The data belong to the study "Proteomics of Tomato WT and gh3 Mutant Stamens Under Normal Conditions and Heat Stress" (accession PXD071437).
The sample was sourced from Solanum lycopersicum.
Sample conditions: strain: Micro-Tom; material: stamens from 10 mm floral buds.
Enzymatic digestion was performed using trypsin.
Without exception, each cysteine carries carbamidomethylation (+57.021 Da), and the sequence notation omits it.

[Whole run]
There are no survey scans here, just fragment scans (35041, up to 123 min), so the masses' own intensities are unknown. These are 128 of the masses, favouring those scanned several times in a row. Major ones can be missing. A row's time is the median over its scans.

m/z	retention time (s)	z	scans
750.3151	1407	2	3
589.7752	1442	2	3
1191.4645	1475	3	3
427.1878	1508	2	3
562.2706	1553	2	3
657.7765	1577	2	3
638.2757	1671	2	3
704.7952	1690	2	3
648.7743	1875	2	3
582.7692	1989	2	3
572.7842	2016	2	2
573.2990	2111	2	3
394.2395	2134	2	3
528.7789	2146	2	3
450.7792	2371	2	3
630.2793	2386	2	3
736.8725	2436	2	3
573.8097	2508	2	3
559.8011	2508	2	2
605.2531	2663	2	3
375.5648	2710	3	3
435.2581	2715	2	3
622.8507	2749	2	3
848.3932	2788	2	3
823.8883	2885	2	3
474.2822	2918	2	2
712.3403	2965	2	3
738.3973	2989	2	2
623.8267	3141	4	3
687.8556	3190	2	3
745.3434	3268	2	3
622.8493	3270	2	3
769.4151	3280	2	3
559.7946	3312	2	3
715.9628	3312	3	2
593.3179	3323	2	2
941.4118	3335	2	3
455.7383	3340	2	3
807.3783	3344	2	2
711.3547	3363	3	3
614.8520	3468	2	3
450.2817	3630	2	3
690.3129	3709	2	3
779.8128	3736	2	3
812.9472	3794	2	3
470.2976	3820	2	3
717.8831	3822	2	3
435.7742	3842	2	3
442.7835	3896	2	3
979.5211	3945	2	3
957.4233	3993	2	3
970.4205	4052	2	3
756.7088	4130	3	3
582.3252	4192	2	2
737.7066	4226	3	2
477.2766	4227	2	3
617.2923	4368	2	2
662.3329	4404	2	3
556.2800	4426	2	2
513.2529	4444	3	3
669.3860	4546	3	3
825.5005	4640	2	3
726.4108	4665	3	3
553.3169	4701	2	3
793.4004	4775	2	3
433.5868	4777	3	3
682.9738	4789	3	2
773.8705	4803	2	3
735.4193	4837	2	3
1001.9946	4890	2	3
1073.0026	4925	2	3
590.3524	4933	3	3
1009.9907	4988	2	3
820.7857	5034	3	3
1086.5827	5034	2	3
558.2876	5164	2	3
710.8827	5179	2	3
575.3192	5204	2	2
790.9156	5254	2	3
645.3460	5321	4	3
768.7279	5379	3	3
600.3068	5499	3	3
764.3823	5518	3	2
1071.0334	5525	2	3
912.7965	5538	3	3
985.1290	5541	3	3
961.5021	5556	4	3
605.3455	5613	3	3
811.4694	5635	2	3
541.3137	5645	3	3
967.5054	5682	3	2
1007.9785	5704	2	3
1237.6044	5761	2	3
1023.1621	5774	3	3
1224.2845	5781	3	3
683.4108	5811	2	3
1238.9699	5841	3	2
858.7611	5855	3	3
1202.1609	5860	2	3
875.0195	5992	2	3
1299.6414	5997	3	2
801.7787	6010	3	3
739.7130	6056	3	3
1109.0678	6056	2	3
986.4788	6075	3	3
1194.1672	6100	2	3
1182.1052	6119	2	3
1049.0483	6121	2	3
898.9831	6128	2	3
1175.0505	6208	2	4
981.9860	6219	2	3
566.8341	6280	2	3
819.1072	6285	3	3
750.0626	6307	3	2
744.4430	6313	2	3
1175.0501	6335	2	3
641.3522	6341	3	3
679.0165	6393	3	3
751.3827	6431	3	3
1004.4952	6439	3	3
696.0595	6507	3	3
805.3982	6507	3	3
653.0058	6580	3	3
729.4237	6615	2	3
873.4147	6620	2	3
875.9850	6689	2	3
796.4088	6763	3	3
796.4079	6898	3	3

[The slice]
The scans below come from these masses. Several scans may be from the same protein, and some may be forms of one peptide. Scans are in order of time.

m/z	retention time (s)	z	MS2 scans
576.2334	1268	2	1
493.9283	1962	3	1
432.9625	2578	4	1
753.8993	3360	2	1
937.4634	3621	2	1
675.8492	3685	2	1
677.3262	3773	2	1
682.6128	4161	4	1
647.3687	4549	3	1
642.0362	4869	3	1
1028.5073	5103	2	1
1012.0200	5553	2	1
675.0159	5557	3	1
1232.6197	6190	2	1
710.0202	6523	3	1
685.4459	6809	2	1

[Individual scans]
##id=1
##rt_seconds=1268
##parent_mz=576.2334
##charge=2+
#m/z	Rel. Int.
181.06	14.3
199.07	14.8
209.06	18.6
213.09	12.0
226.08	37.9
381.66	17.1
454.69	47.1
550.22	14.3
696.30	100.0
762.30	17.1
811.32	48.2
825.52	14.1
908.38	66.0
Best hit: ENPDYRDDQ
P(correct): 0.90
Peaks accounted for:
696.30 y5
908.38 y7
811.32 y6
454.69 y7++
226.08 b2-H2O
762.30 int. PDYRDD
213.09 int. PD

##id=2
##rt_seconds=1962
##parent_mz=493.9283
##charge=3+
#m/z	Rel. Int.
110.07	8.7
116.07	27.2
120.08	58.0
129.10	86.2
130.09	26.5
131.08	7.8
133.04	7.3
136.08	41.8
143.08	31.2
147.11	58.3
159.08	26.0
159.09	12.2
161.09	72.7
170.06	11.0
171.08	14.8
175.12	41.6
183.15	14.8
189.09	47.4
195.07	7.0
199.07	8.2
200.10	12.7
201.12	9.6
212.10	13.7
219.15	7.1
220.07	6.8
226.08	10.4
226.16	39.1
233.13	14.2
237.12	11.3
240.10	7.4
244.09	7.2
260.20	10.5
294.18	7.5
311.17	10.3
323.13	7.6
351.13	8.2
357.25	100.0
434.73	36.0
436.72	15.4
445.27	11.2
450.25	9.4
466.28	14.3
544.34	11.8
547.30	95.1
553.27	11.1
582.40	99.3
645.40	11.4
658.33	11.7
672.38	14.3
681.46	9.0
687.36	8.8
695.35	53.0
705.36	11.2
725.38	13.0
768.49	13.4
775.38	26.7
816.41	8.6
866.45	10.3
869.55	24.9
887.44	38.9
Best hit: TSTSSM(+15.99)TSVPKPLK
P(correct): 0.99
Peaks accounted for:
357.25 y3
582.40 y5
129.10 y1-H2O
161.09 a2
147.11 y1
189.09 b2
130.09 y1-NH3
869.55 y8
171.08 b2-H2O
768.49 y7
658.33 b13-H2O++
553.27 b11-H2O++
260.20 y2
681.46 y6

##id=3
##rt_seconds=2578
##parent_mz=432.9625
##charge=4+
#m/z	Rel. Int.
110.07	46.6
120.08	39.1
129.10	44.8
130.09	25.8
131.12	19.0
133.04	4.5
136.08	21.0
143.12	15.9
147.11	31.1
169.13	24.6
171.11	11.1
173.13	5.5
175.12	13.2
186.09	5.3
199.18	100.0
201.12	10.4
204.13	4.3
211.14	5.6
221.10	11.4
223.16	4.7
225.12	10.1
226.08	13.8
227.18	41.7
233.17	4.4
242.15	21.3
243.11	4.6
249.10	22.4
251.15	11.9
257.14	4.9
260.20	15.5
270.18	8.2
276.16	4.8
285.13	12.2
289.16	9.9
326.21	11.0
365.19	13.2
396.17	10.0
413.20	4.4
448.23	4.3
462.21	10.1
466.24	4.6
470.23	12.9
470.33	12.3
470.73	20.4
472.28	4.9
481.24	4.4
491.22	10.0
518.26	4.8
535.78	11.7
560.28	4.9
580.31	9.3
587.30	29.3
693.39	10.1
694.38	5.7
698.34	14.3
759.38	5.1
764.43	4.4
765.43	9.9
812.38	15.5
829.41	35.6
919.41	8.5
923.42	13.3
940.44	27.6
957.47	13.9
Best hit: VQHFLGQCAQHFEK
P(correct): 0.90
Peaks accounted for:
110.07 immonium H
129.10 y1-H2O
120.08 immonium F
147.11 y1
130.09 y1-NH3
365.19 b3
919.41 y7
759.38 y6
560.28 y4
276.16 y2
133.04 immonium C(cam)
Another precursor seems to contribute: VALVNYGK, charge 2, m/z 432.25; its peaks: b2 171.11, y2 204.13, y4 481.24, y5 580.31, y6 693.39, y7 764.43

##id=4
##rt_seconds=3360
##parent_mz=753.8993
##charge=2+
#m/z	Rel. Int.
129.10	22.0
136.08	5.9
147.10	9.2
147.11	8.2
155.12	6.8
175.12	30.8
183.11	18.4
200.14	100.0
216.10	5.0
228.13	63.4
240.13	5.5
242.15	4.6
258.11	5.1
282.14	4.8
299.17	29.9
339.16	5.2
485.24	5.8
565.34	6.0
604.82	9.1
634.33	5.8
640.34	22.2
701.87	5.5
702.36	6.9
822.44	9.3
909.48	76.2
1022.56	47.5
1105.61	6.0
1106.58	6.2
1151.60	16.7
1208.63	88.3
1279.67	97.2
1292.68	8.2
Best hit: NLAGEISQEYVKR
P(correct): 0.99
Peaks accounted for:
200.14 a2
1279.67 y11
1208.63 y10
909.48 y7
228.13 b2
1022.56 y8
175.12 y1
299.17 b3
640.34 y11++
1151.60 y9
822.44 y6
604.82 y10++
565.34 y4
136.08 immonium Y
485.24 b5
339.16 b4-NH3
258.11 int. QE
216.10 int. SQ
282.14 b3-NH3
242.15 int. LAG

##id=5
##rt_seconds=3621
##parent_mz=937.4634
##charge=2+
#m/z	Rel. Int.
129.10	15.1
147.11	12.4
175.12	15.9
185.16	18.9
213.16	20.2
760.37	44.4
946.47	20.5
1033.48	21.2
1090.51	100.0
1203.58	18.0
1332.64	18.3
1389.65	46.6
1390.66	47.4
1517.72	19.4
Best hit: LVGSQGEIGSWGHEYVR
P(correct): 0.99
Peaks accounted for:
1090.51 y9
1390.66 y12 isotope
1389.65 y12
760.37 y6
1033.48 y8
946.47 y7
213.16 b2
1517.72 y13
185.16 a2
1332.64 y11
1203.58 y10
175.12 y1

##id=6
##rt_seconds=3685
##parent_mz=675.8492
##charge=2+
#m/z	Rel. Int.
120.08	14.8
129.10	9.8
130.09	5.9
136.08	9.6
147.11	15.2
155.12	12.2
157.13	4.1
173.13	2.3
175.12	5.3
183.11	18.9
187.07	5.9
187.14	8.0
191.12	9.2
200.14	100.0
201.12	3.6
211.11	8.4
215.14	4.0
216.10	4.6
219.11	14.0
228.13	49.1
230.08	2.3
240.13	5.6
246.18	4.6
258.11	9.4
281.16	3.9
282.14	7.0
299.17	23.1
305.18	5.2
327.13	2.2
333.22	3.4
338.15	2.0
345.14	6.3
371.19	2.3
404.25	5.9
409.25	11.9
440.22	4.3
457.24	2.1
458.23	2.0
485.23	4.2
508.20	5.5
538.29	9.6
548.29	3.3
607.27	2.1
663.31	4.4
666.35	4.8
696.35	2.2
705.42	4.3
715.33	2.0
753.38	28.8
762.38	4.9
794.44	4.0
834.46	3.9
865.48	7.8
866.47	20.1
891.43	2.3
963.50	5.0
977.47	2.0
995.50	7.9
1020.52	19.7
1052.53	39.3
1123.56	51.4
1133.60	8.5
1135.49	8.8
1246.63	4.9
Against scan 4, this peptide measures about 156.10 Da lighter. Recurring here: that scan's b2, b3 and b5. Shifted by that mass: that scan's y4 to 409.25 (y3 here), y6 to 666.35 (y5 here), y7 to 753.38 (y6 here), y8 to 866.47 (y7 here), y9 to 995.50 (y8 here).
Best hit: NLAGEISQEYVK
P(correct): 0.99
Peaks accounted for:
200.14 a2
1123.56 y10
228.13 b2
1052.53 y9
753.38 y6
299.17 b3
866.47 y7
183.11 int. IS-H2O
147.11 y1
409.25 y3
129.10 y1-H2O
538.29 y4
136.08 immonium Y
258.11 int. QE
211.11 b2-NH3
995.50 y8
282.14 b3-NH3
345.14 int. SQE
187.07 int. GE
130.09 y1-NH3
508.20 int. SQEY
666.35 y5
246.18 y2
216.10 int. SQ
485.23 b5
281.16 b3-H2O
201.12 int. IS
173.13 int. IS-CO
371.19 int. LAGE
327.13 int. SQE-H2O
457.24 a5

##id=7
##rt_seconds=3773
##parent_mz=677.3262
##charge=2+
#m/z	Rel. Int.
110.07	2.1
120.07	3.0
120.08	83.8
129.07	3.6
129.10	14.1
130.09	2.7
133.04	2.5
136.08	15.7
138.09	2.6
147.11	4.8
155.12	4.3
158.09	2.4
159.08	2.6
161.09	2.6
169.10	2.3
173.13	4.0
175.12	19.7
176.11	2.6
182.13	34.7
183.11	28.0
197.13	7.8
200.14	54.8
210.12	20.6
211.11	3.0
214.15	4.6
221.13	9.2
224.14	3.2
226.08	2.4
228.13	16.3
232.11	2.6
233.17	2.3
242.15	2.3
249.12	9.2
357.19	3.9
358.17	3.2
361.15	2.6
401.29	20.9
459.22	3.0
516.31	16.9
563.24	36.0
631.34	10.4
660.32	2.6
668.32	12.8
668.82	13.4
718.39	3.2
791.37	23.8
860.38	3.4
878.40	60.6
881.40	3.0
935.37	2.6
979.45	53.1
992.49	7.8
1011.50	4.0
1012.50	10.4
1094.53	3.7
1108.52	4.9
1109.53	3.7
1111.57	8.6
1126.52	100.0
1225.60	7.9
Best hit: QVFTSCDDLLR
P(correct): 0.99
Peaks accounted for:
1126.52 y9
120.08 immonium F
878.40 y7
200.14 a2
979.45 y8
791.37 y6
401.29 y3
210.12 b2-H2O
175.12 y1
516.31 y4
228.13 b2
668.82 precursor-H2O++ isotope
668.32 precursor-H2O++
631.34 y5
249.12 int. FT
221.13 int. FT-CO
1108.52 y9-H2O
357.19 b3-H2O
358.17 b3-NH3
211.11 b2-NH3
459.22 b4-NH3
133.04 immonium C(cam)
158.09 y1-NH3

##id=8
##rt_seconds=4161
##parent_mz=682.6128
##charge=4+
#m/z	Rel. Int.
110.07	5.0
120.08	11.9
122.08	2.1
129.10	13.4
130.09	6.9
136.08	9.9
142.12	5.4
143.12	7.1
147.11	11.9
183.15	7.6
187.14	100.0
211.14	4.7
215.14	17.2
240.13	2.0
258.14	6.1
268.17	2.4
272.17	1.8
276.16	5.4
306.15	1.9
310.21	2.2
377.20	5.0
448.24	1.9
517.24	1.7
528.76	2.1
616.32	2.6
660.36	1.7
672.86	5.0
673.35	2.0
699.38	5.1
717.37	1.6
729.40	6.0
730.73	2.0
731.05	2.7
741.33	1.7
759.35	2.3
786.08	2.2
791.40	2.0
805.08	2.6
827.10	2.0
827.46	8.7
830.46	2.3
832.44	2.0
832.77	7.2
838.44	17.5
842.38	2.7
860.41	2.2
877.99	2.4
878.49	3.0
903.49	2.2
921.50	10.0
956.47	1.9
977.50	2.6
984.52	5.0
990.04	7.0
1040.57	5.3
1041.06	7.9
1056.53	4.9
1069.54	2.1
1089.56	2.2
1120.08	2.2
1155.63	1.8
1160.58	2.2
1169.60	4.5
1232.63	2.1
Best hit: TITGFQTHSTPVLLAAGDRAELATEK
P(correct): 0.99
Peaks accounted for:
187.14 a2
838.44 y24+++
215.14 b2
129.10 y1-H2O
147.11 y1
120.08 immonium F
921.50 y18++
827.46 y16++
1041.06 y20++ isotope
990.04 y19++
130.09 y1-NH3
258.14 y2-H2O
729.40 y14++
276.16 y2
1040.57 y20++
377.20 y3
110.07 immonium H
672.86 y13++
1056.53 b10-H2O
1169.60 y22-NH3++
878.49 y17++ isotope
616.32 y12++
877.99 y17++
310.21 int. PVL
1160.58 y11
1089.56 y10
528.76 b10-H2O++
673.35 y6-NH3
448.24 y4
306.15 int. TGF
660.36 y19+++

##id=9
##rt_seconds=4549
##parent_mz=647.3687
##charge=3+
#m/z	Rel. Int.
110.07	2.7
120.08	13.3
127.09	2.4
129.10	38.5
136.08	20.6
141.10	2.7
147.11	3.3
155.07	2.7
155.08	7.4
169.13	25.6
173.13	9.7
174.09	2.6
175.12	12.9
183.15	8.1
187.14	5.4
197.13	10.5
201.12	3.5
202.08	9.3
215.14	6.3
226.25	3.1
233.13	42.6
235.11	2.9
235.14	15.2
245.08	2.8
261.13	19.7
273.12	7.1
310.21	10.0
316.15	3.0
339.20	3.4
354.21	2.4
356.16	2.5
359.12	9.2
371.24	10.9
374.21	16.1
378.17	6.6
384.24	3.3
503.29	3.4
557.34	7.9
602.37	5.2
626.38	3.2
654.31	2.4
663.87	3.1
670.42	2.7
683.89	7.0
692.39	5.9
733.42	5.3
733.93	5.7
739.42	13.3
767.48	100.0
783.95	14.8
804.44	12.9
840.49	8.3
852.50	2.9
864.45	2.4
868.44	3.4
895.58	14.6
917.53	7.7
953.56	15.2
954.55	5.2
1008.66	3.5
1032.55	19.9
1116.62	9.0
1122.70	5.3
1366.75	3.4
Best hit: M(+15.99)LLTVDENLKPLSVPVR
P(correct): 0.99
Peaks accounted for:
767.48 y7
233.13 a2
261.13 b2
374.21 b3
783.95 y14++
895.58 y8
175.12 y1
371.24 y3
197.13 b2-CH4SO
310.21 b3-CH4SO
173.13 int. TV-CO
359.12 int. DEN
840.49 y15++
557.34 y5
683.89 y12++
215.14 int. LT
187.14 int. LT-CO
733.42 y13++
1122.70 y10
201.12 int. TV
1008.66 y9
868.44 b8-CH4SO
384.24 y7++
626.38 y11++
316.15 int. TVD
245.08 int. DE
670.42 y6
354.21 y3-NH3

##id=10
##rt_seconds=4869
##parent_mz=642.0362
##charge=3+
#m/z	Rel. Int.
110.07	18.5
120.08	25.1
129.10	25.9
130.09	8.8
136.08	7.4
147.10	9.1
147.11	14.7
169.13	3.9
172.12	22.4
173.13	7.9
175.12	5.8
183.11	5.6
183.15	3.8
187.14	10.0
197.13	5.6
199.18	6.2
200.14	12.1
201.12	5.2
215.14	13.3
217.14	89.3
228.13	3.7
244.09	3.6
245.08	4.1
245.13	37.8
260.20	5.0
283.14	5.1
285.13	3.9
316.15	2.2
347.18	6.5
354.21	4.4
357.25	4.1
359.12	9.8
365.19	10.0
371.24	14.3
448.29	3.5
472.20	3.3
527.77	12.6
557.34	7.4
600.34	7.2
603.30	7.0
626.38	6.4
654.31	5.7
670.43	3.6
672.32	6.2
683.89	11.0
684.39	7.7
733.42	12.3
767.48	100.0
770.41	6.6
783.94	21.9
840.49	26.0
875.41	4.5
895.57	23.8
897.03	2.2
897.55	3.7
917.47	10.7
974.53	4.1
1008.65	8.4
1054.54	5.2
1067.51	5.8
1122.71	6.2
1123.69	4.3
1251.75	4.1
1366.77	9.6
Relative to scan 9, this peptide measures about 16.00 Da lighter. Shared peaks include scan 9's y8, y9, y10, y11++, y12++, y13++, y14++ and y15++. Shifted by that mass: that scan's b2 to 245.13.
Best hit: MLLTVDENLKPLSVPVR
P(correct): 0.99
Peaks accounted for:
767.48 y7
217.14 a2
245.13 b2
840.49 y15++
895.57 y8
783.94 y14++
371.24 y3
215.14 int. LT
733.42 y13++
200.14 int. NL-CO
683.89 y12++
187.14 int. LT-CO
359.12 int. DEN
1366.77 y12
1008.65 y9
173.13 int. TV-CO
684.39 b12++
557.34 y5
626.38 y11++
1122.71 y10
175.12 y1
197.13 int. VP
183.11 int. TV-H2O
201.12 int. TV
354.21 y3-NH3
245.08 int. DE
1251.75 y11
169.13 int. VP-CO
228.13 int. NL
244.09 int. EN
670.43 y6
448.29 y8++
472.20 int. DENL
897.03 y16++
316.15 int. TVD

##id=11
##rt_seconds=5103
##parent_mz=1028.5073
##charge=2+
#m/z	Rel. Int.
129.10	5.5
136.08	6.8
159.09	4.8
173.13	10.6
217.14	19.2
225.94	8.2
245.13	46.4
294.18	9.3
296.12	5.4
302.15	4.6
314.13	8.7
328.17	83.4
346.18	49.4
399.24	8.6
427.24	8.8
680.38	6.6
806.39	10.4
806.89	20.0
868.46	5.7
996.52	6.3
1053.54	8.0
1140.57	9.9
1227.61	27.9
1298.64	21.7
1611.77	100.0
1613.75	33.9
Best hit: LMTVPSEASSGGASTSWLFK
P(correct): 0.99
Peaks accounted for:
1611.77 y16
328.17 b3-H2O
346.18 b3
245.13 b2
1227.61 y12
1298.64 y13
806.89 y16++ isotope
217.14 a2
806.39 y16++
1140.57 y11
294.18 y2
427.24 b4-H2O
314.13 int. PSE
1053.54 y10
680.38 y5
996.52 y9
868.46 y7
129.10 y1-H2O
296.12 int. PSE-H2O
159.09 immonium W

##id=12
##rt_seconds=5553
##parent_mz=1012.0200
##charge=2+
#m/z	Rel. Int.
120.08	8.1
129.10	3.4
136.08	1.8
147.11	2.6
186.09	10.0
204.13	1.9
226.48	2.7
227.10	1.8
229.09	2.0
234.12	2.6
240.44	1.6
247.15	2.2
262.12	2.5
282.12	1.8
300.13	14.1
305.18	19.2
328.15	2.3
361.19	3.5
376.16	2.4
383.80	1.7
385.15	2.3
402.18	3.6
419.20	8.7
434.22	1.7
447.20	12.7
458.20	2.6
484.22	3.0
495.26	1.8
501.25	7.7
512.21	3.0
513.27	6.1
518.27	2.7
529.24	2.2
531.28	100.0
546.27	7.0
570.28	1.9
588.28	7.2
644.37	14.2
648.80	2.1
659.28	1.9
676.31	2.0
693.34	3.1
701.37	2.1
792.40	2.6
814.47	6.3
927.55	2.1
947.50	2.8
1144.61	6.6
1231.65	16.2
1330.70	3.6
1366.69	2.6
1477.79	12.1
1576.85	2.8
Best hit: ANNFVFVSGCLGLIPETGK
P(correct): 0.99
Peaks accounted for:
531.28 y5
305.18 y3
1231.65 y12
644.37 y6
300.13 b3
447.20 b4
1477.79 y14
186.09 b2
419.20 a4
120.08 immonium F
546.27 b5
1144.61 y11
814.47 y8
513.27 y5-H2O
1330.70 y13
361.19 int. NFV
129.10 y1-H2O
693.34 b6
1576.85 y15
518.27 a5
234.12 int. NF-CO
147.11 y1
792.40 b7
262.12 int. NF
376.16 int. NNF
328.15 int. PET
247.15 int. FV
529.24 b5-NH3
927.55 y9
676.31 b6-NH3
229.09 int. NN
204.13 y2
227.10 int. PE
282.12 b3-H2O
434.22 y4

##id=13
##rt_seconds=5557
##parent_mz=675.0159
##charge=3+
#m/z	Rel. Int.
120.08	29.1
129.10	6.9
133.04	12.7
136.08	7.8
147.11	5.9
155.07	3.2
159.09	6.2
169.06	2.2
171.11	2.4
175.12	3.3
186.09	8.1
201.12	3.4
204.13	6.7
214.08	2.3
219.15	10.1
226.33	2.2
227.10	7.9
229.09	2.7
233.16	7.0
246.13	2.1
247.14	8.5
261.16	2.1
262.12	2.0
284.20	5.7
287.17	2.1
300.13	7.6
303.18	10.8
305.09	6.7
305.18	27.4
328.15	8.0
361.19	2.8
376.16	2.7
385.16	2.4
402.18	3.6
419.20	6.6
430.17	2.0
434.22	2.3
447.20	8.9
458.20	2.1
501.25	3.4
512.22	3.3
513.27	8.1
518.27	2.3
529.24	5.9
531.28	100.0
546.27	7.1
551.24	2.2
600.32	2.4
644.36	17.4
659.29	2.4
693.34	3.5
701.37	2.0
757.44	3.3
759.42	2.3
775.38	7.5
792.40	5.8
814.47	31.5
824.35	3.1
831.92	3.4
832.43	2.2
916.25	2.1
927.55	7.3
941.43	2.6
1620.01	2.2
Same neutral mass as scan 12, in a different charge state and at about the same time. Shared peaks include that scan's y1, y2, y3, y4, y5, y6, y8 and y9.
Best hit: ANNFVFVSGCLGLIPETGK
P(correct): 0.99
Peaks accounted for:
531.28 y5
814.47 y8
120.08 immonium F
305.18 y3
644.36 y6
133.04 immonium C(cam)
219.15 int. FV-CO
447.20 b4
247.14 int. FV
186.09 b2
513.27 y5-H2O
328.15 int. PET
227.10 int. PE
300.13 b3
775.38 b7-NH3
927.55 y9
546.27 b5
129.10 y1-H2O
204.13 y2
305.09 int. SGC
419.20 a4
529.24 b5-NH3
147.11 y1
792.40 b7
284.20 int. LGL
693.34 b6
757.44 y7
361.19 int. NFV
229.09 int. NN
376.16 int. NNF
171.11 int. LG
518.27 a5
434.22 y4
169.06 b2-NH3
287.17 y3-H2O
262.12 int. NF
430.17 b4-NH3

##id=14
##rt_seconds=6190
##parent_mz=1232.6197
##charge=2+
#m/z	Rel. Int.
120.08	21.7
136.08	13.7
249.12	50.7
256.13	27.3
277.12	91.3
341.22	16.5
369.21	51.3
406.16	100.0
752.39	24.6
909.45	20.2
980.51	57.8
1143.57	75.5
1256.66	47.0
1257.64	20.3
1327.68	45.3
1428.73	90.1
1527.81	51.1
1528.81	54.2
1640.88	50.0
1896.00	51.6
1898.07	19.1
Best hit: FEEYPSALVTALYLDNTQYVK
P(correct): 0.99
Peaks accounted for:
406.16 b3
277.12 b2
1428.73 y12
1143.57 y9
980.51 y8
1528.81 y13 isotope
1896.00 y17
369.21 int. PSAL
1527.81 y13
249.12 a2
1640.88 y14
1256.66 y10
1327.68 y11
256.13 int. PSA
752.39 y6
120.08 immonium F
136.08 immonium Y

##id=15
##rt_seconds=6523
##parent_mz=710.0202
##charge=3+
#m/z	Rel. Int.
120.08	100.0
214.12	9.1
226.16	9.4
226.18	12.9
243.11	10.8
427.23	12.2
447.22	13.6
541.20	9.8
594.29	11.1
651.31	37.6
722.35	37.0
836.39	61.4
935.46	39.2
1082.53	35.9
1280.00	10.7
Best hit: QNLASTFVNAFVNAGFGQDK
P(correct): 0.90
Peaks accounted for:
120.08 immonium F
836.39 y8
935.46 y9
651.31 y6
722.35 y7
1082.53 y10
447.22 y4
427.23 b4
594.29 y5
243.11 b2
214.12 int. VN

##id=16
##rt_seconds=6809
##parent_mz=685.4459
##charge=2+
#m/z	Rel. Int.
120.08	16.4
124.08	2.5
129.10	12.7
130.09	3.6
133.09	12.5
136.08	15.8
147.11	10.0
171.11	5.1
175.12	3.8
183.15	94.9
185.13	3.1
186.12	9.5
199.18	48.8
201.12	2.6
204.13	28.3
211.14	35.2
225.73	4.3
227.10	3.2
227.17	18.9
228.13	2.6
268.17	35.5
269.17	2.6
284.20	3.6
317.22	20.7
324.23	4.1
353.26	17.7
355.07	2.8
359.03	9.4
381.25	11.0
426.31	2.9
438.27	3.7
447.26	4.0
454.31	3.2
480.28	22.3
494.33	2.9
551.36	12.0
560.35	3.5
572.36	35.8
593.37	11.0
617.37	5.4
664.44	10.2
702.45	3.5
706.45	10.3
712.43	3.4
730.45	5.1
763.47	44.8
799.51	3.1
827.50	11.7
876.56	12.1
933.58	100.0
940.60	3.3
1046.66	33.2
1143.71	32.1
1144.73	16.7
Best hit: LLPLGLGLLYLGK
P(correct): 0.99
Peaks accounted for:
933.58 y9
183.15 int. LP-CO
199.18 a2
763.47 y7
572.36 y11++
268.17 int. PLG
211.14 int. LP
1046.66 y10
1143.71 y11
204.13 y2
480.28 y4
317.22 y3
227.17 b2
136.08 immonium Y
129.10 y1-H2O
876.56 y8
551.36 int. PLGLGL
381.25 int. LPLG
593.37 y5
706.45 y6
664.44 b7
147.11 y1
186.12 y2-H2O
171.11 int. LG
324.23 b3
447.26 int. GLLY
438.27 int. PLGLG
130.09 y1-NH3
284.20 int. LGL
494.33 b5
228.13 int. GLG

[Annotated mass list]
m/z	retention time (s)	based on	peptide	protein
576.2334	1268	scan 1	ENPDYRDDQ	26S proteasome non-ATPase regulatory subunit 2 homolog (A0A3Q7I8V2)
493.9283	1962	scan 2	TSTSSM(+15.99)TSVPKPLK	26S proteasome non-ATPase regulatory subunit 2 homolog (A0A3Q7I8V2)
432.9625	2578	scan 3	VQHFLGQCAQHFEK	26S proteasome non-ATPase regulatory subunit 2 homolog (A0A3Q7I8V2)
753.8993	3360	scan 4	NLAGEISQEYVKR	26S proteasome non-ATPase regulatory subunit 2 homolog (A0A3Q7I8V2)
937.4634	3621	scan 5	LVGSQGEIGSWGHEYVR	26S proteasome non-ATPase regulatory subunit 2 homolog (A0A3Q7I8V2)
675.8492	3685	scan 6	NLAGEISQEYVK	26S proteasome non-ATPase regulatory subunit 2 homolog (A0A3Q7I8V2)
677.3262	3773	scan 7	QVFTSCDDLLR	26S proteasome non-ATPase regulatory subunit 2 homolog (A0A3Q7I8V2)
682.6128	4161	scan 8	TITGFQTHSTPVLLAAGDRAELATEK	26S proteasome non-ATPase regulatory subunit 2 homolog (A0A3Q7I8V2)
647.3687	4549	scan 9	M(+15.99)LLTVDENLKPLSVPVR	26S proteasome non-ATPase regulatory subunit 2 homolog (A0A3Q7I8V2)
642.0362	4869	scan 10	MLLTVDENLKPLSVPVR	26S proteasome non-ATPase regulatory subunit 2 homolog (A0A3Q7I8V2)
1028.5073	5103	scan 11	LMTVPSEASSGGASTSWLFK	26S proteasome non-ATPase regulatory subunit 2 homolog (A0A3Q7I8V2)
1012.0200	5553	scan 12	ANNFVFVSGCLGLIPETGK	CHRD
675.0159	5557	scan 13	ANNFVFVSGCLGLIPETGK	CHRD
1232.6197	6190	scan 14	FEEYPSALVTALYLDNTQYVK	26S proteasome non-ATPase regulatory subunit 2 homolog (A0A3Q7I8V2)
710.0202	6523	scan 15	QNLASTFVNAFVNAGFGQDK	26S proteasome non-ATPase regulatory subunit 2 homolog (A0A3Q7I8V2)
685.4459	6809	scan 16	LLPLGLGLLYLGK	26S proteasome non-ATPase regulatory subunit 2 homolog (A0A3Q7I8V2)

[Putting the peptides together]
- Scans 1, 2, 3, 4, 5, 6, 7, 8, 9, 10, 11, 14, 15 and 16: 13 peptides of 26S proteasome non-ATPase regulatory subunit 2 homolog (A0A3Q7I8V2). These scans cover residues 81-94, 143-172, 318-349, 432-471, 627-639, 679-692, 876-892, 908-933 and 949-957 of its 957 residues.